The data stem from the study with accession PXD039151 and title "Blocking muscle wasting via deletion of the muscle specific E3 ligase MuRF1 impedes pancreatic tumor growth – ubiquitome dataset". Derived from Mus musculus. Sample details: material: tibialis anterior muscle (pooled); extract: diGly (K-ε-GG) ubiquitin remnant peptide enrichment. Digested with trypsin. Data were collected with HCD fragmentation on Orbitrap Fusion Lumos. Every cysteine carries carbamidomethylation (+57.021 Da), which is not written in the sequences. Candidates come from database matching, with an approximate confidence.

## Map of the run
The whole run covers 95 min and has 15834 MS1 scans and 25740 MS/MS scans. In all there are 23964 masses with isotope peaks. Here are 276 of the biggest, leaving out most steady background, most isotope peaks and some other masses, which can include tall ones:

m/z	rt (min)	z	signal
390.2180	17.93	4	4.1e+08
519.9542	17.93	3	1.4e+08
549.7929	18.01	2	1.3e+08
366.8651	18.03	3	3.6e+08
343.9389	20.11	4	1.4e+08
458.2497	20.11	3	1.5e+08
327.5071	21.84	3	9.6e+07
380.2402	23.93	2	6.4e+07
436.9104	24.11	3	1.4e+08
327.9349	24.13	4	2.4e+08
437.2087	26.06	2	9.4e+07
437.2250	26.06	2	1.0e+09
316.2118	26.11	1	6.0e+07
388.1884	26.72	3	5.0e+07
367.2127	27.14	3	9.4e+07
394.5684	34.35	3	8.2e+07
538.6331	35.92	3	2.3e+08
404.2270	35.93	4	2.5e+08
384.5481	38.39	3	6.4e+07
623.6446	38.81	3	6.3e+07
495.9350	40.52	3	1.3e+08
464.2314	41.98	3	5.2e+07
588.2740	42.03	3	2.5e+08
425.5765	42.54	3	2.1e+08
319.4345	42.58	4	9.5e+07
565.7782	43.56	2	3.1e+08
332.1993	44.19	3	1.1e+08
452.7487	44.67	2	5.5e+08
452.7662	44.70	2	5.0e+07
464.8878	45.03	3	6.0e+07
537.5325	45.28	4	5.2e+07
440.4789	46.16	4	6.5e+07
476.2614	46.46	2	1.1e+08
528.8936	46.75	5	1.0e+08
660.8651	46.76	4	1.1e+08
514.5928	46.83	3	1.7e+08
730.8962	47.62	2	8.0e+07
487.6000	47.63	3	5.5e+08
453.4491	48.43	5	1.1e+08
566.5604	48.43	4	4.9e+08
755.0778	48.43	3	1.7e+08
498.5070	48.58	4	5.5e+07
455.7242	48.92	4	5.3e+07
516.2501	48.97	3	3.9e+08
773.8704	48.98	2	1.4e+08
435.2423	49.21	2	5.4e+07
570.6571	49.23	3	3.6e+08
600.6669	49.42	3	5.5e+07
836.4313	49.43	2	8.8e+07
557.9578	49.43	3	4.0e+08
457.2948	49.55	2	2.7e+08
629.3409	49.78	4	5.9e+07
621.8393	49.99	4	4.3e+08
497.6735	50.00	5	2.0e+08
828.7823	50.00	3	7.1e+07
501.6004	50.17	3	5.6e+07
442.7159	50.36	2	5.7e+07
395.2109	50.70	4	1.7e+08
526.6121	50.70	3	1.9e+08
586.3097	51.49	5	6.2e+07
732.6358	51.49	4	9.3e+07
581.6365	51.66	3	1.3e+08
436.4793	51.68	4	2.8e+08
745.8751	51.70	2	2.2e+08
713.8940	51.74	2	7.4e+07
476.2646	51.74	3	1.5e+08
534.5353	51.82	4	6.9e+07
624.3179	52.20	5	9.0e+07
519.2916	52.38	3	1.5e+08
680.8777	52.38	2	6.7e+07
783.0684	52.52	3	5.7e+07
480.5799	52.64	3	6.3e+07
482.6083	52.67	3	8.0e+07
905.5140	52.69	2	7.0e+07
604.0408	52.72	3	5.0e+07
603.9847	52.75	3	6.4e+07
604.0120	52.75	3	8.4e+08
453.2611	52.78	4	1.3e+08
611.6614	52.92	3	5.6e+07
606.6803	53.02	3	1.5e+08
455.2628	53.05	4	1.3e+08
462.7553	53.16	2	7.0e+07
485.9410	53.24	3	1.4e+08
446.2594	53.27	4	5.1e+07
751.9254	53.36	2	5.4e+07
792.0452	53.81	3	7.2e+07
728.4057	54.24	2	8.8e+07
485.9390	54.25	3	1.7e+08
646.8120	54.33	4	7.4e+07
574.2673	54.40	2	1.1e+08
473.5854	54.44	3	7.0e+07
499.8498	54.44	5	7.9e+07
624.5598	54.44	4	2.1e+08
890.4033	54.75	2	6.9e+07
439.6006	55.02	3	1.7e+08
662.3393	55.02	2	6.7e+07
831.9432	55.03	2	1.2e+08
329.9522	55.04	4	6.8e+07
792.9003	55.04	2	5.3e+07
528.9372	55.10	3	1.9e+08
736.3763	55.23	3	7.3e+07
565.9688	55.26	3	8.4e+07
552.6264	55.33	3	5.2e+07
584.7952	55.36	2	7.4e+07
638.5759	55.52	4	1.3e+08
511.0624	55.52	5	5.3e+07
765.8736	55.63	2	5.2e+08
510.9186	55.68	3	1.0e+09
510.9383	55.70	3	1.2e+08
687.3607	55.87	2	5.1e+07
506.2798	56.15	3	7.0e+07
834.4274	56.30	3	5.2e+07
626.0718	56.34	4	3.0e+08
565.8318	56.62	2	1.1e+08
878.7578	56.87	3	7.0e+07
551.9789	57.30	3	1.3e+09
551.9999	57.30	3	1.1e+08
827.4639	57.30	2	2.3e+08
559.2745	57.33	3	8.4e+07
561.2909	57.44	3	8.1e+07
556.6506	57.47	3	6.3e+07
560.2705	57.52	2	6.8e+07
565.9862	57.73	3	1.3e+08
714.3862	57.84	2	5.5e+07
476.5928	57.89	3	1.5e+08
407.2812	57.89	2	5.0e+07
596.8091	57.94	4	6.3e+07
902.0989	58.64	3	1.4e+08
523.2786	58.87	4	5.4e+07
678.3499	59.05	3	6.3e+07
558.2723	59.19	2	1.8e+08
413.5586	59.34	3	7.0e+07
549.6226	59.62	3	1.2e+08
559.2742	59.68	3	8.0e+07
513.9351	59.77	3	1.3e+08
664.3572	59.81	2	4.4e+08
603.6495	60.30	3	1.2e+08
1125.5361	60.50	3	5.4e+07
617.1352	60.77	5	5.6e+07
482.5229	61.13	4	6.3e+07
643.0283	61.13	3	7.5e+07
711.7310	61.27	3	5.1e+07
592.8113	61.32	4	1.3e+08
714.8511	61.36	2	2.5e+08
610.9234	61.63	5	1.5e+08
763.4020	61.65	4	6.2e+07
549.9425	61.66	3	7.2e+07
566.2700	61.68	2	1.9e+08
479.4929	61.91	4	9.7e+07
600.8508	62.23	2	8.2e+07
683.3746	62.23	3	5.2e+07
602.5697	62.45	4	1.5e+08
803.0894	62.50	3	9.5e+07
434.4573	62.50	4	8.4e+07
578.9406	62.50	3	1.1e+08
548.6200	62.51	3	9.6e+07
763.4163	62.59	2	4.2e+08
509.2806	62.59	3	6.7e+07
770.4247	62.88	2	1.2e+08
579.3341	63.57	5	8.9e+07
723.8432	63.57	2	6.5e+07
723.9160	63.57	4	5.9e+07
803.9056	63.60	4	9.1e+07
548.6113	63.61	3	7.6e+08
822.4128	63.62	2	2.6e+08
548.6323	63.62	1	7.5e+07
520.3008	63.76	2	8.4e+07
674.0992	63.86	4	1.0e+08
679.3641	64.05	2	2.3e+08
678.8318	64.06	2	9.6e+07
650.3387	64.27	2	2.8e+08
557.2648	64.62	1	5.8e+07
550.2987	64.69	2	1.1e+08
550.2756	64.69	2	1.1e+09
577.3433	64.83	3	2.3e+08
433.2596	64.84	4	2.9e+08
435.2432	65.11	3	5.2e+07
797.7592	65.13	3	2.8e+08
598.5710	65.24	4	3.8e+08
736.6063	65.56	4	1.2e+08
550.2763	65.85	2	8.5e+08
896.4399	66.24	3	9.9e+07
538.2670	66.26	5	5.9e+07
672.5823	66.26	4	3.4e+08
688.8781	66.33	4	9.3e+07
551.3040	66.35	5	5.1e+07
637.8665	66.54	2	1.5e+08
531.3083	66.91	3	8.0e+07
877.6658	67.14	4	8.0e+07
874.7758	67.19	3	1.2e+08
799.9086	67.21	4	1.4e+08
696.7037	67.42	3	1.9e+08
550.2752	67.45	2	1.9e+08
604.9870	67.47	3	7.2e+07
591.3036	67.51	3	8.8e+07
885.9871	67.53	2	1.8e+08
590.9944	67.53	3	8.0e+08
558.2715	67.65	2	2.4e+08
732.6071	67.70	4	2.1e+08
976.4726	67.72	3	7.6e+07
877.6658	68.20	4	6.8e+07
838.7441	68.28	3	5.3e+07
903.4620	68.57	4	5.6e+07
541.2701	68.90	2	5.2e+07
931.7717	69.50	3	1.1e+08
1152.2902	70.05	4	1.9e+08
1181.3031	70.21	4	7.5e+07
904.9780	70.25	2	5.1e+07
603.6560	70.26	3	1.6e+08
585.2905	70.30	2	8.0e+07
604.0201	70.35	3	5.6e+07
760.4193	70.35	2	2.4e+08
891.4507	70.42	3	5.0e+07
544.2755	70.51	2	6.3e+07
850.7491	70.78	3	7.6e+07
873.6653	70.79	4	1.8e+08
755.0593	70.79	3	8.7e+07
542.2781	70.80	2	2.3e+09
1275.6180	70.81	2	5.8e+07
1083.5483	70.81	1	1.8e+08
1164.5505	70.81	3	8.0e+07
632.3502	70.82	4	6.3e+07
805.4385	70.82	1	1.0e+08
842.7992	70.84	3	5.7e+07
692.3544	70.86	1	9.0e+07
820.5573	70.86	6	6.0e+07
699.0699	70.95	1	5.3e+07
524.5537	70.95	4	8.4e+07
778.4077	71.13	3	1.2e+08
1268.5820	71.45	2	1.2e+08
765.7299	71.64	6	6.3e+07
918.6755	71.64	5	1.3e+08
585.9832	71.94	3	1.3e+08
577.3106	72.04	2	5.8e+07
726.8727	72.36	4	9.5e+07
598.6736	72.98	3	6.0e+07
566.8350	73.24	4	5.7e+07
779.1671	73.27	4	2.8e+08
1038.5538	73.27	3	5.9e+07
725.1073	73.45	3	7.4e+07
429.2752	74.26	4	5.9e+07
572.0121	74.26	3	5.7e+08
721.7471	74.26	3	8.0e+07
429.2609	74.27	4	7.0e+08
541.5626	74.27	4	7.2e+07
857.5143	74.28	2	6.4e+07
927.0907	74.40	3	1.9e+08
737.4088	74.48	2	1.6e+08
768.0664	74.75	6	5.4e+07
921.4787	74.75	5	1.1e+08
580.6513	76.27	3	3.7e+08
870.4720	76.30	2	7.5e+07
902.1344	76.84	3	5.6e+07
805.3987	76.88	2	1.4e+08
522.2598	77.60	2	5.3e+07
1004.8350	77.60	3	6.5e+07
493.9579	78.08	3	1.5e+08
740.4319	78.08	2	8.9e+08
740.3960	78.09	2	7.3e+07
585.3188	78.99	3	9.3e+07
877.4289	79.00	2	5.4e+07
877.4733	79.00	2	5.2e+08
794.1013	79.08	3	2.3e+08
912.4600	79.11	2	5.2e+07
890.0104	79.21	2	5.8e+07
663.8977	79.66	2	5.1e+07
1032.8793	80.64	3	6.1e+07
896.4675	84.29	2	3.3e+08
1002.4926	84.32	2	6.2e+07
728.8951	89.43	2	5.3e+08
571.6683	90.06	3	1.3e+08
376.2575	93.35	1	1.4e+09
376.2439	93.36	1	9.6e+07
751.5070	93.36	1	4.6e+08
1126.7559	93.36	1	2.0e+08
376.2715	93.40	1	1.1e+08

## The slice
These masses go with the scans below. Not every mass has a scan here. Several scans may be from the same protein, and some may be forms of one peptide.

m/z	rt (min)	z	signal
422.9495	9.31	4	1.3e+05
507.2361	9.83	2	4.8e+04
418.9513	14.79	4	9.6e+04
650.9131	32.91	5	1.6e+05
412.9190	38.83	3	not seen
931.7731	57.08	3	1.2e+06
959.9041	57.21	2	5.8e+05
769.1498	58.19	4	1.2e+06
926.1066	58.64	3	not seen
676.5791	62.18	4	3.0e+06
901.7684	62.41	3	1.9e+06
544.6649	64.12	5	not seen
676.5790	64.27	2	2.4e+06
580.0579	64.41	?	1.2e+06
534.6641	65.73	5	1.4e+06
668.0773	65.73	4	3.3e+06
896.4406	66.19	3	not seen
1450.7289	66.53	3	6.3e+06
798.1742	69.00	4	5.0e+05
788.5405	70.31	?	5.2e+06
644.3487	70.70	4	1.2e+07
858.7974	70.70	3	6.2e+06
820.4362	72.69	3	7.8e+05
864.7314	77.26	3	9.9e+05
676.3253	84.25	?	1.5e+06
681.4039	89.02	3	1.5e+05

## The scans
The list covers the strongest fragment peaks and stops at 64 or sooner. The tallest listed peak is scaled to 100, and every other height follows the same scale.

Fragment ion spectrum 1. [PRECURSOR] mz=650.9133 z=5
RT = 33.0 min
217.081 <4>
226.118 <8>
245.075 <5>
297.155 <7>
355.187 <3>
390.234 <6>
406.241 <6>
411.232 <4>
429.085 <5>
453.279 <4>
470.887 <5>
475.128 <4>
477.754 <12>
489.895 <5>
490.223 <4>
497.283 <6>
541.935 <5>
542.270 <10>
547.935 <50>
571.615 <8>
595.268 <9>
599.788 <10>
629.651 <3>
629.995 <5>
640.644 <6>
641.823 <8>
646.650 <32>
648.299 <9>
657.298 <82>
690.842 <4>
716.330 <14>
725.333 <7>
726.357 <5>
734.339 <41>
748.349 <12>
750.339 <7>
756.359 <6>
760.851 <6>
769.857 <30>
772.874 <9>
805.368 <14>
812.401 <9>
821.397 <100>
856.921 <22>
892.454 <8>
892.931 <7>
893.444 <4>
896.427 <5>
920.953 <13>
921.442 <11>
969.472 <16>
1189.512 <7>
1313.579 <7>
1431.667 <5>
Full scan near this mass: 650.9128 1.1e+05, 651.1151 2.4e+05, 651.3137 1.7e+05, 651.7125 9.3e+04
Peak identities: 217.081 int. DE-28 | 226.118 int. PGA | 245.075 int. DE | 297.155 int. PGAA | 355.187 b6-17^2 | 390.234 y3 | 411.232 b7-18^2 | 453.279 int. PLK[+114.0429] | 470.887 b12^3 | 475.128 int. DEDD | 477.754 b8^2 | 489.895 b13^3 | 497.283 b4 | 542.270 b9^2 | 547.935 y14^3 | 571.615 y15^3 | 595.268 y11^2 | 599.788 b10^2 | 646.650 y18^3 | 648.299 b11-18^2 | 657.298 b11^2 | 716.330 y12^2 | 725.333 b13-18^2 | 734.339 b13^2 | 750.339 y6 | 760.851 b14-18^2 | 769.857 b14^2 | 772.874 y13^2 | 805.368 b15^2 | 812.401 y14-18^2 | 821.397 y14^2 | 856.921 y15^2 | 892.454 y16^2 | 920.953 y17^2 | 969.472 y18^2 | 1189.512 y11 | 1313.579 b11 | 1431.667 y12
Sequence: RKPDQTLDEDDPGAAPLK[+114.0429]GSGTHMNDKDK [99%]

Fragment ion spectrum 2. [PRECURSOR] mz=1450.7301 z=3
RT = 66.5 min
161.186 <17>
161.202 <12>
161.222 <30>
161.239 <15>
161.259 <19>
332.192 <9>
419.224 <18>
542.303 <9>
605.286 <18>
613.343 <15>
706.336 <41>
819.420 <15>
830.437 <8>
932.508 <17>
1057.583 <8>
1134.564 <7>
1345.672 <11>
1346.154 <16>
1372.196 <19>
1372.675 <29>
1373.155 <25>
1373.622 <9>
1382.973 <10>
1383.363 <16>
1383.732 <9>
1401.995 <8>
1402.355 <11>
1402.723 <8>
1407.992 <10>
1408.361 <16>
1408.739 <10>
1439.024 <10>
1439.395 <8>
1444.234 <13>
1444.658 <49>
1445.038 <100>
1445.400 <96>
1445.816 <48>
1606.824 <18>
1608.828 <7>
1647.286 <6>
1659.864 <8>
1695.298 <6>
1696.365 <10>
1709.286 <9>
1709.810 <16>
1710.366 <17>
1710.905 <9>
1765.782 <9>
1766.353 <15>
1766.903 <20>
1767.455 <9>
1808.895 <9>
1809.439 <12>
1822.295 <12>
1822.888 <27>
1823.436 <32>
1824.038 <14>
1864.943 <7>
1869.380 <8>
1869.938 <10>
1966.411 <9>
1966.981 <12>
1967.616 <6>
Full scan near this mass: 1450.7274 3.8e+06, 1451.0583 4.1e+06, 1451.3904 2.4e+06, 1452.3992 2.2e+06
Peak identities: 605.286 b4 | 706.336 b5 | 819.420 b6 | 932.508 b7 | 1445.038 parent-17^3 | 1709.810 y28^2 | 1766.353 y29^2 | 1822.888 y30^2 | 1864.943 y31-17^2
Sequence: [+27.9949]-RCLFTLLGHLDYIRTTFFHHEYPWILSASDDQTIR [40%] / something else [60%]

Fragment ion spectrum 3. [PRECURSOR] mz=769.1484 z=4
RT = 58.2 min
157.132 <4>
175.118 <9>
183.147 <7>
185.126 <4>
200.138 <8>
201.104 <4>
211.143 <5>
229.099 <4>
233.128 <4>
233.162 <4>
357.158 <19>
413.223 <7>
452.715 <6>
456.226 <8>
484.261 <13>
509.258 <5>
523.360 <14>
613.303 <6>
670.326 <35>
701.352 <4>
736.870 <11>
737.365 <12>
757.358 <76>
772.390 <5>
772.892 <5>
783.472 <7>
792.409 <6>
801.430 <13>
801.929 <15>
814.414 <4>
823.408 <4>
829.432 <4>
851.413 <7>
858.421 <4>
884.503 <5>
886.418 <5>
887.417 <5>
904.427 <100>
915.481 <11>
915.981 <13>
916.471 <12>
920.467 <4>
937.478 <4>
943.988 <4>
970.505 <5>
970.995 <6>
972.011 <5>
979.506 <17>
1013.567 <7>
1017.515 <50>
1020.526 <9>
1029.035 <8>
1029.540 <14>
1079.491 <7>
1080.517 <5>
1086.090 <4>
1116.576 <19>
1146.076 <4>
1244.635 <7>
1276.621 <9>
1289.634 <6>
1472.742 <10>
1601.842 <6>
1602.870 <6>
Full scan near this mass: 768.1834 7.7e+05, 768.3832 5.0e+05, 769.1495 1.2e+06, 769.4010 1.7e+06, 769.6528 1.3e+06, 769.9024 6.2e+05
Peak identities: 157.132 a2 | 175.118 y1 | 183.147 int. PL-28 | 185.126 b2 | 200.138 int. AK | 201.104 int. PM-28 | 211.143 int. PL | 229.099 int. PM | 357.158 int. PMQ | 413.223 y3 | 452.715 y8^2 | 456.226 int. PMQV | 484.261 y4 | 509.258 y9^2 | 523.360 b5 | 613.303 y5 | 670.326 y6 | 701.352 int. PLPYTE | 736.870 y13^2 | 737.365 y13^2 isotope | 757.358 y7 | 772.390 y14^2 | 772.892 y14^2 isotope | 783.472 b7 | 801.430 b14^2 | 801.929 b14^2 isotope | 814.414 y15-17^2 | 886.418 y8-18 | 887.417 y8-17 | 904.427 y8 | 915.481 b16^2 | 915.981 b16^2 isotope | 943.988 y16^2 | 970.505 b17-18^2 | 970.995 b17-17^2 | 979.506 b17^2 | 1013.567 b9 | 1017.515 y9 | 1020.526 b18-17^2 | 1029.035 b18^2 | 1029.540 b18^2 isotope | 1116.576 y10 | 1146.076 y20^2 | 1244.635 y11 | 1472.742 y13 | 1601.842 b14
Sequence: LAKPLPYTESSK[+114.0429]TAPMQVLFSGEATHR [99%]

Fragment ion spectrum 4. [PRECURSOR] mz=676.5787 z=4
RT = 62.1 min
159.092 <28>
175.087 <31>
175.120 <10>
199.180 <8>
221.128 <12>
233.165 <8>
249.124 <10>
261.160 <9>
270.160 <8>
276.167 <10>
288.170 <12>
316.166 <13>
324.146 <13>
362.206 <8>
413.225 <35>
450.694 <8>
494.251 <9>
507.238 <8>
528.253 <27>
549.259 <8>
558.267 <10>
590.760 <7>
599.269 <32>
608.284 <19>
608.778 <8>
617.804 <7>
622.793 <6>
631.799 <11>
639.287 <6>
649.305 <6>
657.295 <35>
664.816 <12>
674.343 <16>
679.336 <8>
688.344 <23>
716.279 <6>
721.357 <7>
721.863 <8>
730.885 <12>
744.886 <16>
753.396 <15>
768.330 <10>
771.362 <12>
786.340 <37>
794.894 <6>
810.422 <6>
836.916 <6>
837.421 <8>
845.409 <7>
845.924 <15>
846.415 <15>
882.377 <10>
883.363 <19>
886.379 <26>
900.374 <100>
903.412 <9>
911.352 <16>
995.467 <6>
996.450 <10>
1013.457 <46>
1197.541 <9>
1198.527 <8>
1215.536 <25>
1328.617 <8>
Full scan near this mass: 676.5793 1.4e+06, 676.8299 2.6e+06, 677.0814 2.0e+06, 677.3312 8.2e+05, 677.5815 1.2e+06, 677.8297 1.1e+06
Peak identities: 159.092 immonium W | 175.120 y1 | 221.128 int. TF-28 | 233.165 int. FL-28 | 249.124 int. TF | 261.160 int. FL | 276.167 y2 | 288.170 int. IW[+15.9949]-28 | 316.166 int. IW[+15.9949] | 324.146 int. WH | 362.206 int. TFL | 413.225 y3 | 450.694 y7^2 | 494.251 b4 | 507.238 y8^2 | 528.253 y4 | 549.259 b9-18^2 | 558.267 b9^2 | 599.269 y9-18^2 | 608.284 b5 | 622.793 b10-18^2 | 631.799 b10^2 | 639.287 y5-18 | 657.295 y5 | 664.816 y10^2 | 679.336 b11-18^2 | 688.344 b11^2 | 721.357 y11^2 | 721.863 y11^2 isotope | 744.886 b12^2 | 768.330 y6-18 | 771.362 b6 | 786.340 y6 | 794.894 y12^2 | 836.916 b13-18^2 | 837.421 b13-17^2 | 845.409 y13^2 | 845.924 b13^2 | 882.377 y7-18 | 883.363 y7-17 | 886.379 b7 | 900.374 y7 | 995.467 y8-18 | 1013.457 y8 | 1197.541 y9-18 | 1198.527 y9-17 | 1215.536 y9 | 1328.617 y10
Sequence: GIWHNYDKTFLIW[+15.9949]INEEDHTR [90%]

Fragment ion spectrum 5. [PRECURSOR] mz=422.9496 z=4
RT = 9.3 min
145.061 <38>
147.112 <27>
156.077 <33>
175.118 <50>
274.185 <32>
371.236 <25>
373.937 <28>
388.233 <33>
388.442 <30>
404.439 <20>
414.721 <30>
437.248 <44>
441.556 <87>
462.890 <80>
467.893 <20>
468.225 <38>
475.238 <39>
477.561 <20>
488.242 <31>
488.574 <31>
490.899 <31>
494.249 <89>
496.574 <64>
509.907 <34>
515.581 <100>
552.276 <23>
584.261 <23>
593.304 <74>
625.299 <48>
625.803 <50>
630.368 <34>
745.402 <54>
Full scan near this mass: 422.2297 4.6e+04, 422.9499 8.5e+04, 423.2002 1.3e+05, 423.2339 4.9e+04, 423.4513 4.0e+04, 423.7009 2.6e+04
Peak identities: 145.061 b2 | 175.118 y1 | 274.185 y2 | 388.233 y3 | 437.248 y6^2 | 462.890 y10^3 | 496.574 y11^3 | 515.581 y12^3 | 593.304 y9-64^2 | 625.299 y9^2 | 625.803 y9^2 isotope | 630.368 y4 | 745.402 y5
Sequence: GSGTHM[+15.9949]NDKDK[+114.0429]NVR [98%]

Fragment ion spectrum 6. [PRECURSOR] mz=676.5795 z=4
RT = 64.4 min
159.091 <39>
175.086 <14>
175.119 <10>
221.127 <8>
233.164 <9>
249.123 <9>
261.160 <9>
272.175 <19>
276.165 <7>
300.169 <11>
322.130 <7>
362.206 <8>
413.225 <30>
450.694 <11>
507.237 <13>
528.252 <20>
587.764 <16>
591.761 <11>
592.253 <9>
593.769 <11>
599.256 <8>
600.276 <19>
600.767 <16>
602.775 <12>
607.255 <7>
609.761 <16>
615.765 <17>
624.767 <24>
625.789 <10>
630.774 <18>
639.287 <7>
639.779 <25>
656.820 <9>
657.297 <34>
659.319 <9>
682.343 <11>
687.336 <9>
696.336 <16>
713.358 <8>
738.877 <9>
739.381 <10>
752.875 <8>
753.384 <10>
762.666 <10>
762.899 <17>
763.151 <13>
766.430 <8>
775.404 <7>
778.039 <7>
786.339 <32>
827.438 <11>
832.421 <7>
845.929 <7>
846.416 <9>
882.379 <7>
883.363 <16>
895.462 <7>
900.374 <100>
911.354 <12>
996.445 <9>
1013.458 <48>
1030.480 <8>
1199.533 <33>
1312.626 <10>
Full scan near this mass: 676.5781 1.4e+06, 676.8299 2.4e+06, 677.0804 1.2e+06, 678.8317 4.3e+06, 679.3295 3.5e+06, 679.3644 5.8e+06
The same precursor as scan 4, but 2 min later. A modification may sit on another residue here, which would move the fragments between the two sites. The peaks in common include that scan's y3, y4, y5, y6, y7, y7^2, y8 and y8^2.
Peak identities: 159.091 immonium W | 175.119 y1 | 221.127 int. TF-28 | 233.164 int. FL-28 | 249.123 int. TF | 261.160 int. FL | 272.175 int. IW-28 | 276.165 y2 | 300.169 int. IW | 362.206 int. TFL | 413.225 y3 | 450.694 y7^2 | 507.237 y8^2 | 528.252 y4 | 591.761 y9-17^2 | 600.276 y9^2 | 607.255 b5-17 | 639.287 y5-18 | 656.820 y10^2 | 657.297 y5 | 687.336 b11-18^2 | 696.336 b11^2 | 713.358 y11^2 | 752.875 b12^2 | 786.339 y6 | 845.929 b13^2 | 882.379 y7-18 | 883.363 y7-17 | 900.374 y7 | 996.445 y8-17 | 1013.458 y8 | 1030.480 b8 | 1199.533 y9 | 1312.626 y10
Sequence: GIW[+15.9949]HNYDKTFLIWINEEDHTR [60%] / GIWH[+15.9949]NYDKTFLIWINEEDHTR [10%] / something else [30%]
The peaks do not settle the modification site.

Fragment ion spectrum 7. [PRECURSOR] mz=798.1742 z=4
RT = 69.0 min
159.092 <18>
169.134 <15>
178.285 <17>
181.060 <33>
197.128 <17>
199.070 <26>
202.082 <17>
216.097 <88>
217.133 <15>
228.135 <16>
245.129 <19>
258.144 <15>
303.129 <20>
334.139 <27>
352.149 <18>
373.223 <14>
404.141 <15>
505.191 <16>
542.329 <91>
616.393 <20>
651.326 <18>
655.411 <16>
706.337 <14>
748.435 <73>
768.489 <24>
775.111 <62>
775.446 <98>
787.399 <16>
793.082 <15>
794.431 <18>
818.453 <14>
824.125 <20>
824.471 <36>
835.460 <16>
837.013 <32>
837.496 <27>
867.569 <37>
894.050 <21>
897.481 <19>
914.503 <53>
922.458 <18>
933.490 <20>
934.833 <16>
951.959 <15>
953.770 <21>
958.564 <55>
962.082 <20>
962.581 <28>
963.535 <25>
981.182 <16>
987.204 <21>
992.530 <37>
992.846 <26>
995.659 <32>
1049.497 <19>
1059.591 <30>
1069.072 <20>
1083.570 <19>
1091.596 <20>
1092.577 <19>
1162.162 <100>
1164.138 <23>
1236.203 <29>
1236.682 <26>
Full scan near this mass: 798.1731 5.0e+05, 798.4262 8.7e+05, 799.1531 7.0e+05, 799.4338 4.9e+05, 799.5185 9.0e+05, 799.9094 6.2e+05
Peak identities: 199.070 b2-17 | 216.097 b2 | 258.144 y2-17 | 303.129 b3 | 404.141 int. SSND | 542.329 y5 | 616.393 y11^2 | 651.326 int. PTAMHI | 655.411 y6 | 768.489 y7 | 775.111 y22^3 | 775.446 y22^3 isotope | 824.125 y23^3 | 837.013 y16^2 | 867.569 y8 | 962.082 y18^2 | 962.581 y18^2 isotope | 995.659 y9 | 1162.162 y22^2
Sequence: SQSSNDTFPTAMHIAAAVEVHKVLLPGLQK [90%]

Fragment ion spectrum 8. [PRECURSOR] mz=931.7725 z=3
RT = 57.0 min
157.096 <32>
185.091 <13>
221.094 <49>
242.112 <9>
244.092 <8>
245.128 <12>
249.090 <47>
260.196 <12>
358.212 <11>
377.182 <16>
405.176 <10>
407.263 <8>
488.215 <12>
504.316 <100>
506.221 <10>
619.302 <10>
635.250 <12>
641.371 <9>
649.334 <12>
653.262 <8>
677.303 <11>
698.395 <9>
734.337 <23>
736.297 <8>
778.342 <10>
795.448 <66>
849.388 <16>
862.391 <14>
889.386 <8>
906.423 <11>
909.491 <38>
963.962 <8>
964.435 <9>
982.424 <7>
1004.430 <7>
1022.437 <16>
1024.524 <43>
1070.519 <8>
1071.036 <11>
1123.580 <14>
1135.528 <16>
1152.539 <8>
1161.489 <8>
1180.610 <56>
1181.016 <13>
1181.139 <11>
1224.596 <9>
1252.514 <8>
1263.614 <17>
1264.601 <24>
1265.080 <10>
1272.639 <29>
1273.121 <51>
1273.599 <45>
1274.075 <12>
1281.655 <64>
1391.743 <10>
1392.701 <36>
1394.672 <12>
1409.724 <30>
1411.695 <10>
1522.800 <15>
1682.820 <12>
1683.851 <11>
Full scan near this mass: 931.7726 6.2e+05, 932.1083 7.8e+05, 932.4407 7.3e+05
Peak identities: 157.096 int. GV | 185.091 b2-64 | 221.094 a2 | 242.112 int. PSG | 244.092 int. DQ | 245.128 int. PF | 249.090 b2 | 260.196 y2 | 358.212 int. PFI | 405.176 int. PSGY | 407.263 y3 | 504.316 y4 | 506.221 int. PSGYT | 635.250 b6-18 | 641.371 y5 | 653.262 b6 | 698.395 y6 | 736.297 b7-18 | 795.448 y7 | 849.388 b8-18 | 909.491 y8 | 982.424 b9 | 1024.524 y9 | 1070.519 y19^2 | 1123.580 y10 | 1180.610 y11 | 1252.514 b11-18 | 1263.614 y23-18^2 | 1281.655 y12 | 1392.701 y13-17 | 1409.724 y13 | 1522.800 y14 | 1682.820 y15
Sequence: M[+15.9949]TPSGYTLDQCIQTGVDNPGHPFIK selected as M+1 [90%]

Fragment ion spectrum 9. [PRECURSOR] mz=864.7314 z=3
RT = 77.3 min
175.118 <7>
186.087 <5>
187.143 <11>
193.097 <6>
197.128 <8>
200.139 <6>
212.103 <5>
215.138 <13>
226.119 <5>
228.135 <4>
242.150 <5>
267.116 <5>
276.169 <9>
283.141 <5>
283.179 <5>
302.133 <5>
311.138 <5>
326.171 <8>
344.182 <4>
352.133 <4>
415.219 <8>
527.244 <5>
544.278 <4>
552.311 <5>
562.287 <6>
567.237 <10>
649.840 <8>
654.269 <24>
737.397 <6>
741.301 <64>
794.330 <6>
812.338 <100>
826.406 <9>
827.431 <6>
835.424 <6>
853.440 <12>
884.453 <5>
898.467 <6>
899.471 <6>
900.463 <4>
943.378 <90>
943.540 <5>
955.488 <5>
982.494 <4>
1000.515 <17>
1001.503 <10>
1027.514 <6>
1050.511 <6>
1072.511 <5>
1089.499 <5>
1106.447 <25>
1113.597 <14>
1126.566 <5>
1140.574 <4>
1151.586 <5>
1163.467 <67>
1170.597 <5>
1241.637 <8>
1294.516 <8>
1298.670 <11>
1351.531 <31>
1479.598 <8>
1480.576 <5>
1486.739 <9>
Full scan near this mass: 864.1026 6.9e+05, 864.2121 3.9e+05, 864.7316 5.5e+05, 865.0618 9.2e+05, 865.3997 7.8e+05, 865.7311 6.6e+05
Peak identities: 175.118 y1 | 186.087 int. QG | 187.143 a2 | 197.128 b2-18 | 215.138 b2 | 242.150 int. LQ | 276.169 y2 | 302.133 int. TEA | 311.138 int. YF | 326.171 b3-18 | 344.182 b3 | 352.133 int. MGY | 415.219 b4 | 544.278 b5-18 | 562.287 b5 | 567.237 y4 | 649.840 b11^2 | 654.269 y5 | 741.301 y6 | 794.330 y7-18 | 812.338 y7 | 835.424 b7-18 | 853.440 b7 | 943.378 y8 | 982.494 b8-18 | 1000.515 b8 | 1089.499 y18^2 | 1106.447 y9 | 1113.597 b9 | 1163.467 y10 | 1241.637 b10 | 1294.516 y11 | 1298.670 b11 | 1351.531 y12 | 1479.598 y13 | 1486.739 b13
Sequence: LTEAFKYFLQGMGYMASSCMTR [99%]

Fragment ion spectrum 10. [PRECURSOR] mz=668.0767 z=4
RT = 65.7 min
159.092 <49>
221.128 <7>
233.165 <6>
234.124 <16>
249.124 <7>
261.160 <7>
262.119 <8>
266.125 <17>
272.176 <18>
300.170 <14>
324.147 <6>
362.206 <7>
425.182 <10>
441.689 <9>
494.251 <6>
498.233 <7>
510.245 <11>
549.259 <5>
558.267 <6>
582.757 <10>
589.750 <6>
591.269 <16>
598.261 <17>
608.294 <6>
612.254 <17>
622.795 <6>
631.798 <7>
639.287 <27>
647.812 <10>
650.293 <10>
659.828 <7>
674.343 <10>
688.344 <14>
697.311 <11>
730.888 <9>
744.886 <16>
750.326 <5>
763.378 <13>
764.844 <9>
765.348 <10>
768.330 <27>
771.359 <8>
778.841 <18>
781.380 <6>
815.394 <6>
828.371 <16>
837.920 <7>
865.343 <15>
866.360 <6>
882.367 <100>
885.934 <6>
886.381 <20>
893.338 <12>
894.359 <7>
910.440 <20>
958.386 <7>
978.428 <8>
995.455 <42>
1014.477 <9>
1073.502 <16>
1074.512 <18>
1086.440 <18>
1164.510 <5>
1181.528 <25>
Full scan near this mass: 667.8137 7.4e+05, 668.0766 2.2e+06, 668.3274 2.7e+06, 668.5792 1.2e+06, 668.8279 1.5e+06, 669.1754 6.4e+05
Peak identities: 159.092 immonium W | 221.128 int. TF-28 | 233.165 int. FL-28 | 249.124 int. TF | 261.160 int. FL | 272.176 int. IW-28 | 300.170 int. IW | 324.147 int. WH | 362.206 int. TFL | 441.689 y7^2 | 494.251 b4 | 498.233 y8^2 | 510.245 y4 | 549.259 b9-18^2 | 558.267 b9^2 | 582.757 y9-17^2 | 591.269 y9^2 | 608.294 b5 | 622.795 b10-18^2 | 631.798 b10^2 | 639.287 y5 | 647.812 y10^2 | 688.344 b11^2 | 744.886 b12^2 | 750.326 y6-18 | 768.330 y6 | 771.359 b6 | 837.920 b13^2 | 865.343 y7-17 | 882.367 y7 | 886.381 b7 | 978.428 y8-17 | 995.455 y8 | 1014.477 b8 | 1164.510 y9-17 | 1181.528 y9
Sequence: GIWHNYDKTFLIWINEED[-18.0106]HTR [50%] / GIWHNYDKTFLIWINEEDHT[-18.0106]R [35%] / something else [15%]
The peaks do not settle the modification site.

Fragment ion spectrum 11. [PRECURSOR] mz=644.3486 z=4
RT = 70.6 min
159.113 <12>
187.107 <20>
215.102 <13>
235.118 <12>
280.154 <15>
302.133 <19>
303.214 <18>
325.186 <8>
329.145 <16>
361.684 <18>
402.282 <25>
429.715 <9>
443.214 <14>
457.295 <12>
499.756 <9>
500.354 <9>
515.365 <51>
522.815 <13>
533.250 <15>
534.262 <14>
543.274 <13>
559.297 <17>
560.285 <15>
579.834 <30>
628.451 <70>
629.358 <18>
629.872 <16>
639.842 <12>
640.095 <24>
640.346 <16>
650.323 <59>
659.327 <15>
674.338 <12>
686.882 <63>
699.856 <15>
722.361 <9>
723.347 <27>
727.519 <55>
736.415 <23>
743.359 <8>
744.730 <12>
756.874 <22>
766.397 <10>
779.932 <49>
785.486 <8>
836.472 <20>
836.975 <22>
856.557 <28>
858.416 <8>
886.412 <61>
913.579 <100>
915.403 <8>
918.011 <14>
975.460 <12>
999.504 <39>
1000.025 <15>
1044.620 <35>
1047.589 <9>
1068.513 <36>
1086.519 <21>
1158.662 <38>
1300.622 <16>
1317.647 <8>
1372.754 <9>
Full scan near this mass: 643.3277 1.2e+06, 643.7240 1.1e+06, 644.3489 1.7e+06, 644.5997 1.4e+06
Peak identities: 159.113 int. SV-28 | 187.107 int. SV | 215.102 int. VD | 235.118 int. PH | 280.154 b5-18^2 | 302.133 int. SVD | 303.214 y2 | 325.186 b3-18 | 329.145 int. DVN | 361.684 b6-18^2 | 402.282 y3 | 443.214 b7-18^2 | 457.295 y8^2 | 499.756 b8-18^2 | 515.365 y4 | 522.815 y9^2 | 543.274 b9-18^2 | 559.297 b5-18 | 560.285 b5-17 | 579.834 y10^2 | 628.451 y5 | 639.842 parent-18^4 | 640.095 parent-17^4 | 640.346 parent-17^4 isotope | 650.323 b11-18^2 | 659.327 b11^2 | 686.882 y12^2 | 699.856 b12-18^2 | 722.361 b6-18 | 723.347 b6-17 | 727.519 y6 | 736.415 y13^2 | 744.730 y19^3 | 756.874 b13-18^2 | 779.932 y14^2 | 836.472 y15^2 | 836.975 y15^2 isotope | 856.557 y7 | 886.412 b7-17 | 913.579 y8 | 918.011 y16^2 | 1044.620 y9 | 1086.519 b9-17 | 1158.662 y10 | 1300.622 b11-17 | 1317.647 b11 | 1372.754 y12
Sequence: QTIPHYYLSVDVNMGEVLLVRK [99%]

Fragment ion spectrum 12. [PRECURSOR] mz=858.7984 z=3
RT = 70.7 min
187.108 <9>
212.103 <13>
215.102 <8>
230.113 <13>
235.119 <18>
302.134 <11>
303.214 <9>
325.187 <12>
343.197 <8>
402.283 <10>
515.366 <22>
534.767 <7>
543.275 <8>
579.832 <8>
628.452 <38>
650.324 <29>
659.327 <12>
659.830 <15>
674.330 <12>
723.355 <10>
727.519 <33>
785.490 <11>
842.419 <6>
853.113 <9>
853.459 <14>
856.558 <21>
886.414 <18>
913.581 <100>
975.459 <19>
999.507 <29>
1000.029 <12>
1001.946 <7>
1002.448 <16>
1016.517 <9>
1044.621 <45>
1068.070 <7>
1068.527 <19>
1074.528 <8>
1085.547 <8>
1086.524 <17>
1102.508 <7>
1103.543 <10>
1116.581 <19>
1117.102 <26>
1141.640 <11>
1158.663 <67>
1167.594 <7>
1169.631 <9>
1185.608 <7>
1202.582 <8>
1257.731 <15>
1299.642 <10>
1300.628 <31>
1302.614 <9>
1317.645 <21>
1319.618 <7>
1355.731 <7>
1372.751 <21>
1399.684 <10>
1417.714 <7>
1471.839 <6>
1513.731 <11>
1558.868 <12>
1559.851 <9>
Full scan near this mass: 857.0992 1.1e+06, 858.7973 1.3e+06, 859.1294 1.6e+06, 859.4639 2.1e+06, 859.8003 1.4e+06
The same neutral mass as scan 11, in a different charge state and at about the same time. Shared peaks include scan 11's y5, y6, y7, y8, y9, y10, y10^2 and y12.
Peak identities: 187.108 int. SV | 212.103 b2-18 | 215.102 int. VD | 230.113 b2 | 235.119 int. PH | 302.134 int. SVD | 303.214 y2 | 325.187 b3-18 | 343.197 b3 | 402.283 y3 | 515.366 y4 | 543.275 b9-18^2 | 579.832 y10^2 | 628.452 y5 | 650.324 b11-18^2 | 659.327 b11^2 | 659.830 b11^2 isotope | 674.330 int. PHYYL | 723.355 b6-17 | 727.519 y6 | 853.113 parent-17^3 | 856.558 y7 | 886.414 b7-17 | 913.581 y8 | 1016.517 b8 | 1044.621 y9 | 1068.070 y18^2 | 1085.547 b9-18 | 1086.524 b9-17 | 1103.543 b9 | 1116.581 y19^2 | 1141.640 y10-17 | 1158.663 y10 | 1185.608 b10-17 | 1257.731 y11 | 1299.642 b11-18 | 1300.628 b11-17 | 1317.645 b11 | 1355.731 y12-17 | 1372.751 y12 | 1399.684 b12-17 | 1471.839 y13 | 1513.731 b13-17 | 1558.868 y14
Sequence: QTIPHYYLSVDVNMGEVLLVRK [99%]

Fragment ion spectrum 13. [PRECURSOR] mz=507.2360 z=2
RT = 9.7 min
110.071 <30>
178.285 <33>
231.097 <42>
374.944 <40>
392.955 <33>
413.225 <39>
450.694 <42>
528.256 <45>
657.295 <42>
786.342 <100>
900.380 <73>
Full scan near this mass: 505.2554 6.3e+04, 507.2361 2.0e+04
Relative to scan 4, the neutral mass is about 1689.83 Da lighter. Recurring here: scan 4's y3, y4, y5, y6, y7 and y7^2.
Peak identities: 110.071 immonium H | 413.225 y3 | 450.694 y7^2 | 528.256 y4 | 657.295 y5 | 786.342 y6 | 900.380 y7
Sequence: INEEDHTR [99%]

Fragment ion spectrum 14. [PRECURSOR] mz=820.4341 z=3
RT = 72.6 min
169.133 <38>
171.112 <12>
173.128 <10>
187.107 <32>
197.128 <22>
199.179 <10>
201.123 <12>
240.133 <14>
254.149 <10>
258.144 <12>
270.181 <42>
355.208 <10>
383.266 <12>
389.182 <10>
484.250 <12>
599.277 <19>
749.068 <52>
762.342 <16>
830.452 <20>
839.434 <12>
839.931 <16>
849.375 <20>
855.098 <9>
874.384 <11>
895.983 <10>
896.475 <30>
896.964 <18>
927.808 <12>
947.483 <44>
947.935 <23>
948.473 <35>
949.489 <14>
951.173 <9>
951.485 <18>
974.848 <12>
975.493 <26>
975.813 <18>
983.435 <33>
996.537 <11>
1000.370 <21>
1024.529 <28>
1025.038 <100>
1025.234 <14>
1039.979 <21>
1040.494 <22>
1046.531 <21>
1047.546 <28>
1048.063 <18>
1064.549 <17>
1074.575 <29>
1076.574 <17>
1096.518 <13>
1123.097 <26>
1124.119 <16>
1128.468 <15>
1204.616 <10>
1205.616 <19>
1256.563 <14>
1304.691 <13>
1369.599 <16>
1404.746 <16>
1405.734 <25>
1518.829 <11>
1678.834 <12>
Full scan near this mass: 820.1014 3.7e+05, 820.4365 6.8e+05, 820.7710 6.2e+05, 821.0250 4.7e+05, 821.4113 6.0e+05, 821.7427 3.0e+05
Peak identities: 187.107 a2 | 749.068 y20^3 | 839.931 y14^2 | 896.475 y15^2 | 948.473 y8 | 996.537 y17^2 | 1025.038 y18^2 | 1048.063 b19^2 | 1074.575 y19^2 | 1076.574 y9 | 1123.097 y20^2 | 1205.616 y10 | 1304.691 y11 | 1405.734 y12 | 1518.829 y13 | 1678.834 y14
Sequence: DVPVGSIICITVEKPQ[+0.9840]DIEAFK [80%] / something else [20%]

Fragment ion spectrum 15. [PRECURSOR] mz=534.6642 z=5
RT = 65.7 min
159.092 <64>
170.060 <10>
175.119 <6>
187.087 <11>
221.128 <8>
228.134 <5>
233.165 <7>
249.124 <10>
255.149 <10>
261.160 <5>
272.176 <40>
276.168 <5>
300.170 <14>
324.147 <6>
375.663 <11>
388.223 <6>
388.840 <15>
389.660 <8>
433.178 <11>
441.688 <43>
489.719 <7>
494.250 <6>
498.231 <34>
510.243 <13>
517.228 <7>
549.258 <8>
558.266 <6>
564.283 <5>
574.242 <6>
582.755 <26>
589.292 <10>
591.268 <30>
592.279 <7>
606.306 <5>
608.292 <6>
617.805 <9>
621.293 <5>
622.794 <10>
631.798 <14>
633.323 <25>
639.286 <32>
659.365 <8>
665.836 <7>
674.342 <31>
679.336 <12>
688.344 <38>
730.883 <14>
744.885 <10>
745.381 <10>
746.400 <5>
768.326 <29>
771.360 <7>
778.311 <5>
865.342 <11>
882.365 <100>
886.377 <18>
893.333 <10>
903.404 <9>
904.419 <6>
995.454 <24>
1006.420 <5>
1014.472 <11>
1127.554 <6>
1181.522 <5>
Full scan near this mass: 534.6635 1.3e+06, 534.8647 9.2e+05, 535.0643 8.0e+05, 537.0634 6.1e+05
Compared with scan 4, this peptide measures about 34.00 Da lighter. Shared peaks include that scan's b6, b7, b9^2, b10^2, b11^2, b12^2, y1 and y2. Shifted by that mass: that scan's y9 to 1181.522.
Peak identities: 159.092 immonium W | 175.119 y1 | 221.128 int. TF-28 | 228.134 int. IN | 233.165 int. FL-28 | 249.124 int. TF | 261.160 int. FL | 272.176 int. IW-28 | 276.168 y2 | 300.170 int. IW | 324.147 int. WH | 375.663 y6-18^2 | 433.178 y7-17^2 | 441.688 y7^2 | 489.719 y8-17^2 | 494.250 b4 | 498.231 y8^2 | 510.243 y4 | 549.258 b9-18^2 | 558.266 b9^2 | 582.755 y9-17^2 | 591.268 y9^2 | 608.292 b5 | 622.794 b10-18^2 | 631.798 b10^2 | 639.286 y5 | 679.336 b11-18^2 | 688.344 b11^2 | 744.885 b12^2 | 745.381 b12^2 isotope | 768.326 y6 | 771.360 b6 | 865.342 y7-17 | 882.365 y7 | 886.377 b7 | 995.454 y8 | 1014.472 b8 | 1181.522 y9
Sequence: GIWHNYDKTFLIWINEED[-18.0106]HTR [75%] / GIWHNYDKTFLIWINEEDHT[-18.0106]R [10%] / something else [15%]
The peaks do not settle the modification site.

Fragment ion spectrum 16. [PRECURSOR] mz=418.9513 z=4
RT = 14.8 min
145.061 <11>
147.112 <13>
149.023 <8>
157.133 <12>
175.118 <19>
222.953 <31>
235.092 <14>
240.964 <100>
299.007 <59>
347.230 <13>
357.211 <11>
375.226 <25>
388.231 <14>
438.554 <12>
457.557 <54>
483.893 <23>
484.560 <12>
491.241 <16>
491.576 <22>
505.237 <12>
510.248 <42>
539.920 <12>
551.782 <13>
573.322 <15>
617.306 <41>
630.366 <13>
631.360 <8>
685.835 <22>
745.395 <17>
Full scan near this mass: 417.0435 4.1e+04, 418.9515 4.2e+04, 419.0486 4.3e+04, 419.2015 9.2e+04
Against scan 5, the neutral mass is about 15.99 Da lighter. Shared peaks include scan 5's b2, y1, y3, y4 and y5. Moved by the same mass, divided by the ion's charge: that scan's y9^2 to 617.306, y10^3 to 457.557, y11^3 to 491.241, y12^3 to 510.248.
Peak identities: 145.061 b2 | 175.118 y1 | 388.231 y3 | 457.557 y10^3 | 491.241 y11^3 | 491.576 y11^3 isotope | 510.248 y12^3 | 551.782 y8^2 | 617.306 y9^2 | 630.366 y4 | 685.835 y10^2 | 745.395 y5
Sequence: GSGTHMNDKDK[+114.0429]NVR [95%]

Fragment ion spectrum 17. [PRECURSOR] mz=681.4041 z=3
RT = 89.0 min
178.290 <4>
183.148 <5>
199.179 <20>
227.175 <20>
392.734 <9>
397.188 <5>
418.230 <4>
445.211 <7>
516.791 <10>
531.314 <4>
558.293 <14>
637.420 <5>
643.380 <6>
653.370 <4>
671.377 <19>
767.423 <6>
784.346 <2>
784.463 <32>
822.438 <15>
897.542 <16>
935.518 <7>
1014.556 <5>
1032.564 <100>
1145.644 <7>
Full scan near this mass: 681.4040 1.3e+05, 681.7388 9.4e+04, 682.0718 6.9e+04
Peak identities: 199.179 a2 | 227.175 b2 | 418.230 y4 | 445.211 int. PSLM[+15.9949] | 516.791 y9^2 | 531.314 y5 | 558.293 int. PSLM[+15.9949]L | 637.420 b6 | 671.377 int. PSLM[+15.9949]LL | 784.463 b7 | 822.438 y7 | 897.542 b8 | 935.518 y8 | 1014.556 y9-18 | 1032.564 y9 | 1145.644 y10
Sequence: IILPSLM[+15.9949]LLPLTW[+3.9949]LSSPK [80%] / IILP[+15.9949]SLMLLPLTW[+3.9949]LSSPK [5%] / something else [15%]
The peaks do not settle the modification site.

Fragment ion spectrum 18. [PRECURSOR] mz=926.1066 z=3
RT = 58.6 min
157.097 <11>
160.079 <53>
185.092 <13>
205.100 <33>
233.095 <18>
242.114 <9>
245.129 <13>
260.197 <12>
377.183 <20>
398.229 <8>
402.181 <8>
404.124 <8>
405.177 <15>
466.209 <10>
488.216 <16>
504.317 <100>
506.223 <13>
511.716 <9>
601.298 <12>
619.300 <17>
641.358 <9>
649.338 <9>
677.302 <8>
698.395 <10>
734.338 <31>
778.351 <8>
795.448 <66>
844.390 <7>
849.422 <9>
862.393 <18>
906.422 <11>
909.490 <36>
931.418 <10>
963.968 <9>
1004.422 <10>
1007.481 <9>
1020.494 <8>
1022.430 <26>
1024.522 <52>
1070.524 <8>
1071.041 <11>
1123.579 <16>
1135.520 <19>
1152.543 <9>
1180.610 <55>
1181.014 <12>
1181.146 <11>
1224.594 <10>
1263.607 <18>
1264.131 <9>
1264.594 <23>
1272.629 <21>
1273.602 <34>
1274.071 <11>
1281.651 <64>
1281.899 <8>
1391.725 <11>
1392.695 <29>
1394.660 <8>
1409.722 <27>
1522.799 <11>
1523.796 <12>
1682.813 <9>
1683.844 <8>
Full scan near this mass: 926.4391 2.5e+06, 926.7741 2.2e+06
Peak identities: 157.097 int. GV | 185.092 int. PS | 205.100 a2 | 233.095 b2 | 242.114 int. PSG | 245.129 int. PF | 260.197 y2 | 398.229 y7^2 | 402.181 int. QCI | 404.124 int. DQC | 405.177 int. PSGY | 504.317 y4 | 506.223 int. PSGYT | 698.395 y6 | 795.448 y7 | 909.490 y8 | 1007.481 y9-17 | 1024.522 y9 | 1070.524 y19^2 | 1123.579 y10 | 1180.610 y11 | 1263.607 y23-18^2 | 1272.629 y23^2 | 1281.651 y12 | 1391.725 y13-18 | 1392.695 y13-17 | 1409.722 y13 | 1522.799 y14 | 1523.796 y14 isotope | 1682.813 y15
Sequence: MTPSGYTLDQCIQTGVDNPGHPFIK [99%]

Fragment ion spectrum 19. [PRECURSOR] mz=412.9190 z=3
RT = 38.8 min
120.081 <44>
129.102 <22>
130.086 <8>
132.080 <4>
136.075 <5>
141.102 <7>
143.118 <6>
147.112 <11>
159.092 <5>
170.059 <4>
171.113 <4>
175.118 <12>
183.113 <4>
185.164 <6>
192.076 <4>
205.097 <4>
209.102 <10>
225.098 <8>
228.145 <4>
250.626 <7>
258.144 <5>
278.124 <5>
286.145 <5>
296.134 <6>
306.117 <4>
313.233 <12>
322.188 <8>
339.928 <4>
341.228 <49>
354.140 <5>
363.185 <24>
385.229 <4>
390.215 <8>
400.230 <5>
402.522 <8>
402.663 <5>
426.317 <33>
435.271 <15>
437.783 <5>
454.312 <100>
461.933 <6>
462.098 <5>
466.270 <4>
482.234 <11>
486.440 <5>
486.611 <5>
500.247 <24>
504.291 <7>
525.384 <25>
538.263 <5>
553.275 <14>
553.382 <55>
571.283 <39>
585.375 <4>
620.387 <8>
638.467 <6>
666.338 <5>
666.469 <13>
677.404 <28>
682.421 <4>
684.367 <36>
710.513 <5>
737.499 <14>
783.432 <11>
Peak identities: 129.102 y1-18 | 130.086 y1-17 | 147.112 y1 | 209.102 int. AH | 225.098 int. HS | 228.145 b2 | 250.626 y4^2 | 258.144 y2-18 | 278.124 int. AHS-18 | 286.145 y5^2 | 296.134 int. AHS | 313.233 a3 | 322.188 int. LAH | 341.228 b3 | 354.140 int. HSE | 363.185 y3 | 426.317 a4 | 437.783 b8^2 | 454.312 b4 | 482.234 y4-18 | 500.247 y4 | 525.384 a5 | 553.275 y5-18 | 553.382 b5 | 571.283 y5 | 638.467 a6 | 666.469 b6 | 684.367 y6 | 737.499 b7 | 783.432 y7
Sequence: RALIVLAHSEK [99%]

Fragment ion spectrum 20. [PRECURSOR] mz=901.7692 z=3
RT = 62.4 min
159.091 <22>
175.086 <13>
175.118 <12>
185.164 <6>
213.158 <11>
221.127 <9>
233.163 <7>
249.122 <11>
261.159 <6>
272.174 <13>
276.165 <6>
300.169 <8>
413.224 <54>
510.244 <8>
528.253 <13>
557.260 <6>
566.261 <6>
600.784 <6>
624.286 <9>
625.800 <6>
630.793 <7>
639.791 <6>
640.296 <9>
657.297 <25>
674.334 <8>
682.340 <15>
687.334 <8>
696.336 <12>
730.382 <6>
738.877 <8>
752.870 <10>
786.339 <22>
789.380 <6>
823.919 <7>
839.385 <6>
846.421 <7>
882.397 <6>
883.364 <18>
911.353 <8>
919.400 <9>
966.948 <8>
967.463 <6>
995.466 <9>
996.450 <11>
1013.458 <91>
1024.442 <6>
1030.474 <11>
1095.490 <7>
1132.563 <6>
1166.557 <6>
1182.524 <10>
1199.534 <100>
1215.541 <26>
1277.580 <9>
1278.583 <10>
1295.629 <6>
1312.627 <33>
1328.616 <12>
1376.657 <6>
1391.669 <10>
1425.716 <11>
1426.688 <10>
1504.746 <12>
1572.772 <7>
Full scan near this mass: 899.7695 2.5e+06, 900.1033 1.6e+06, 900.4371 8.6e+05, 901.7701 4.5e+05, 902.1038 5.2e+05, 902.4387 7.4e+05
Same neutral mass as scan 4, in a different charge state and at about the same time. A modification may sit on another residue here, which would move the fragments between the two sites. The peaks in common include scan 4's y1, y2, y3, y4, y5, y6 and y8.
Peak identities: 159.091 immonium W | 175.118 y1 | 221.127 int. TF-28 | 233.163 int. FL-28 | 249.122 int. TF | 261.159 int. FL | 272.174 int. IW-28 | 276.165 y2 | 300.169 int. IW | 413.224 y3 | 510.244 b4 | 528.253 y4 | 557.260 b9-18^2 | 566.261 b9^2 | 624.286 b5 | 630.793 b10-18^2 | 639.791 b10^2 | 640.296 b10^2 isotope | 657.297 y5 | 687.334 b11-18^2 | 696.336 b11^2 | 752.870 b12^2 | 786.339 y6 | 883.364 y7-17 | 1013.458 y8 | 1030.474 b8 | 1182.524 y9-17 | 1199.534 y9 | 1278.583 b10 | 1312.627 y10 | 1391.669 b11 | 1425.716 y11 | 1504.746 b12 | 1572.772 y12
Sequence: GIW[+15.9949]HNYDKTFLIWINEEDHTR [65%] / GIWH[+15.9949]NYDKTFLIWINEEDHTR [10%] / something else [25%]
The peaks do not settle the modification site.

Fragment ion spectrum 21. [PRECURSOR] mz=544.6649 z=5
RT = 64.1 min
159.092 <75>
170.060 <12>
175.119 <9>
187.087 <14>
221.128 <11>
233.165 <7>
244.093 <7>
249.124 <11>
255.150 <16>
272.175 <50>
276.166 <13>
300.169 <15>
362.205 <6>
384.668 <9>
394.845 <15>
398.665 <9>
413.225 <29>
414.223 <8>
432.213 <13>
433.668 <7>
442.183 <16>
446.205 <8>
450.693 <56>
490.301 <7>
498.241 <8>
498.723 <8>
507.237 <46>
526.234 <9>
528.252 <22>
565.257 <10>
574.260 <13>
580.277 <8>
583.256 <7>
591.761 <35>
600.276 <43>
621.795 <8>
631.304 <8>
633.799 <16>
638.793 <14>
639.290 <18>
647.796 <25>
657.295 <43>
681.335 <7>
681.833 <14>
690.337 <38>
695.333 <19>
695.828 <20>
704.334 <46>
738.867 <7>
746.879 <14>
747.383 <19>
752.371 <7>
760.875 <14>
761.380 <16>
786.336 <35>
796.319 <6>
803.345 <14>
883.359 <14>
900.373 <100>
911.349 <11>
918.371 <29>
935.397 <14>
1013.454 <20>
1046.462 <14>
Against scan 4, the neutral mass is about 16.00 Da heavier. The peaks in common include scan 4's y3, y4, y5, y6, y7, y7^2, y8 and y8^2.
Peak identities: 159.092 immonium W | 175.119 y1 | 221.128 int. TF-28 | 244.093 int. NE | 249.124 int. TF | 272.175 int. IW-28 | 276.166 y2 | 300.169 int. IW | 362.205 int. TFL | 384.668 y6-18^2 | 413.225 y3 | 442.183 y7-17^2 | 450.693 y7^2 | 490.301 int. KTFL | 498.241 a4 | 498.723 y8-17^2 | 507.237 y8^2 | 526.234 b4 | 528.252 y4 | 565.257 b9-18^2 | 574.260 b9^2 | 591.761 y9-17^2 | 600.276 y9^2 | 638.793 b10-18^2 | 639.290 y5-18 | 647.796 b10^2 | 657.295 y5 | 695.333 b11-18^2 | 695.828 b11-17^2 | 704.334 b11^2 | 752.371 b12-17^2 | 760.875 b12^2 | 761.380 b12^2 isotope | 786.336 y6 | 803.345 b6 | 883.359 y7-17 | 900.373 y7 | 918.371 b7 | 1013.454 y8 | 1046.462 b8
Sequence: GIW[+31.9898]HNYDKTFLIWINEEDHTR [85%] / something else [15%]

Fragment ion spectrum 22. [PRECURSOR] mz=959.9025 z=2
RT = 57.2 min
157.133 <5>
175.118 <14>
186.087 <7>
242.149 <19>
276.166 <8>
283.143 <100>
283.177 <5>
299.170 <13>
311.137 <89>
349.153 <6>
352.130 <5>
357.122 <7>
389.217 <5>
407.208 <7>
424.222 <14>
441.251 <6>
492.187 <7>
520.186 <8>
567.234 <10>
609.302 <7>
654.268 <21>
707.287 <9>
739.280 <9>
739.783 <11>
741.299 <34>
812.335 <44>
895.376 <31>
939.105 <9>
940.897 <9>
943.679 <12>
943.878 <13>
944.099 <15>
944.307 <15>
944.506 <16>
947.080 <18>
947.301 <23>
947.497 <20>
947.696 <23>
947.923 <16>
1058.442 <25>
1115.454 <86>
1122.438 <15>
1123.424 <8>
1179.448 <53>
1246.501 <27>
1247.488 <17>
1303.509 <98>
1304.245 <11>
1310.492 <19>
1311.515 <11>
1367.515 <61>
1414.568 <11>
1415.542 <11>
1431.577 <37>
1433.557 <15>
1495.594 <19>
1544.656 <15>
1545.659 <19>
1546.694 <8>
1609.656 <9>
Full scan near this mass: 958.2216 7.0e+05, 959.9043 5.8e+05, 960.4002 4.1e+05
Compared with scan 9, the neutral mass is about 673.38 Da lighter. Shared peaks include scan 9's y1, y2, y4, y5, y6 and y7.
Peak identities: 175.118 y1 | 186.087 int. QG | 242.149 int. LQ | 276.166 y2 | 283.143 a2 | 299.170 int. LQG | 311.137 b2 | 352.130 int. MGY | 389.217 int. FLQ | 407.208 y3 | 424.222 b3 | 567.234 y4 | 609.302 b5 | 654.268 y5 | 739.280 y13-18^2 | 739.783 y13-17^2 | 741.299 y6 | 812.335 y7 | 895.376 y8-64 | 1058.442 y9-64 | 1115.454 y10-64 | 1122.438 y9 | 1179.448 y10 | 1246.501 y11-64 | 1303.509 y12-64 | 1310.492 y11 | 1367.515 y12 | 1431.577 y13-64 | 1495.594 y13 | 1544.656 y14-64 | 1545.659 y14-64 isotope
Sequence: YFLQGMGYM[+15.9949]ASSCMTR [99%]

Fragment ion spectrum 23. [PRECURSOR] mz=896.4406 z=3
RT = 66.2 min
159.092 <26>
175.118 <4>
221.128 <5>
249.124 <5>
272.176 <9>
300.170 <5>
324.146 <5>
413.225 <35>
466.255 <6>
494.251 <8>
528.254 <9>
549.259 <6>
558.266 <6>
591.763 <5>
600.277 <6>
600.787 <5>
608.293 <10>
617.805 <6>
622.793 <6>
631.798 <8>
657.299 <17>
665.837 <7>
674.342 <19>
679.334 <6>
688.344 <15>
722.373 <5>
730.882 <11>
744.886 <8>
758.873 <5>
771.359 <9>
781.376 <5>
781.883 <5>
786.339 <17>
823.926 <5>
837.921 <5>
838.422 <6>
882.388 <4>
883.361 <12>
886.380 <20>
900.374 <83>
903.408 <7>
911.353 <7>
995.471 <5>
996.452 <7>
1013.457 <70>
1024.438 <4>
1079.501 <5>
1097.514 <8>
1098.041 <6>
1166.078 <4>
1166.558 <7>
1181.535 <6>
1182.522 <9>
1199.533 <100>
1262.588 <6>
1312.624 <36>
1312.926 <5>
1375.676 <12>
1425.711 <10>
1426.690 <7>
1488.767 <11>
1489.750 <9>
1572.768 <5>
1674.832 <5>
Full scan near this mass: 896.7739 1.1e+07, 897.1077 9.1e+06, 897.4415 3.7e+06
Compared with scan 4, this peptide measures about 15.99 Da lighter. Recurring here: that scan's b12^2, y1, y3, y4, y5, y6, y7 and y8. Shifted by that mass, divided by the ion's charge: scan 4's b13^2 to 837.921, y9 to 1199.533, y10 to 1312.624.
Peak identities: 159.092 immonium W | 175.118 y1 | 221.128 int. TF-28 | 249.124 int. TF | 272.176 int. IW-28 | 300.170 int. IW | 324.146 int. WH | 413.225 y3 | 466.255 a4 | 494.251 b4 | 528.254 y4 | 549.259 b9-18^2 | 558.266 b9^2 | 591.763 y9-17^2 | 600.277 y9^2 | 608.293 b5 | 622.793 b10-18^2 | 631.798 b10^2 | 657.299 y5 | 679.334 b11-18^2 | 688.344 b11^2 | 744.886 b12^2 | 771.359 b6 | 786.339 y6 | 837.921 b13^2 | 838.422 b13^2 isotope | 883.361 y7-17 | 886.380 b7 | 900.374 y7 | 995.471 y8-18 | 996.452 b8-18 | 1013.457 y8 | 1097.514 y17^2 | 1166.078 y18^2 | 1181.535 y9-18 | 1182.522 y9-17 | 1199.533 y9 | 1262.588 b10 | 1312.624 y10 | 1375.676 b11 | 1425.711 y11 | 1488.767 b12 | 1572.768 y12 | 1674.832 b13
Sequence: GIWHNYDKTFLIWINEEDHTR [99%]

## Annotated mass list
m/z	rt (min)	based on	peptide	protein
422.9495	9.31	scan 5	GSGTHM[+15.9949]NDKDK[+114.0429]NVR	Bsg
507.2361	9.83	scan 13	INEEDHTR	Ckmt2
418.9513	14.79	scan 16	GSGTHMNDKDK[+114.0429]NVR	Bsg
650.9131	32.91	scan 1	RKPDQTLDEDDPGAAPLK[+114.0429]GSGTHMNDKDK	Bsg
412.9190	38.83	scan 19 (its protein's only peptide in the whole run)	RALIVLAHSEK	Nqo1 (rests on one peptide)
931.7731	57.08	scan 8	M[+15.9949]TPSGYTLDQCIQTGVDNPGHPFIK selected as M+1	Ckmt2
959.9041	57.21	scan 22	YFLQGMGYM[+15.9949]ASSCMTR	Ndrg2
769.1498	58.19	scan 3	LAKPLPYTESSK[+114.0429]TAPMQVLFSGEATHR	Smox
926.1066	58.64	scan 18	MTPSGYTLDQCIQTGVDNPGHPFIK	Ckmt2
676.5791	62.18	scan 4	GIWHNYDKTFLIW[+15.9949]INEEDHTR	Ckmt2
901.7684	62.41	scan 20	GIW[+15.9949]HNYDKTFLIWINEEDHTR (uncertain)	Ckmt2, if the peptide is right
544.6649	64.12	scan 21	GIW[+31.9898]HNYDKTFLIWINEEDHTR	Ckmt2
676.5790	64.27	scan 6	GIW[+15.9949]HNYDKTFLIWINEEDHTR (uncertain)	Ckmt2, if the peptide is right
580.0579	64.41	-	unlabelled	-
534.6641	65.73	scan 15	GIWHNYDKTFLIWINEED[-18.0106]HTR (site uncertain)	Ckmt2
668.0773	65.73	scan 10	GIWHNYDKTFLIWINEED[-18.0106]HTR (site uncertain)	Ckmt2
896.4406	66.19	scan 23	GIWHNYDKTFLIWINEEDHTR	Ckmt2
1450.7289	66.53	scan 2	[+27.9949]-RCLFTLLGHLDYIRTTFFHHEYPWILSASDDQTIR (only a guess)	Copa, if the peptide is right
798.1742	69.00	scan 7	SQSSNDTFPTAMHIAAAVEVHKVLLPGLQK	Fh
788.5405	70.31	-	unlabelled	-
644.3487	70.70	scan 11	QTIPHYYLSVDVNMGEVLLVRK	Dlat
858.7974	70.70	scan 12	QTIPHYYLSVDVNMGEVLLVRK	Dlat
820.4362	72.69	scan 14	DVPVGSIICITVEKPQ[+0.9840]DIEAFK (uncertain)	Dlat, if the peptide is right
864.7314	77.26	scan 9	LTEAFKYFLQGMGYMASSCMTR	Ndrg2
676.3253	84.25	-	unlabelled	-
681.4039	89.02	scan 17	IILPSLM[+15.9949]LLPLTW[+3.9949]LSSPK (site uncertain)	Mtnd4

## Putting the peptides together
- Scans 1, 5 and 16: 2 peptides of Basigin (Bsg, P18572). These scans cover residues 353-384 of its 389 residues.
- Scans 4, 8, 10, 13, 15, 18, 21 and 23: 3 peptides of Creatine kinase S-type, mitochondrial (Ckmt2, Q6P8J7). These scans cover residues 80-104 and 250-270 of its 419 residues. Scans 6 and 20 may belong here too.
- Scans 9 and 22: 2 peptides of Protein NDRG2 (Ndrg2, Q9QYG0). These scans cover residues 303-324 of its 371 residues.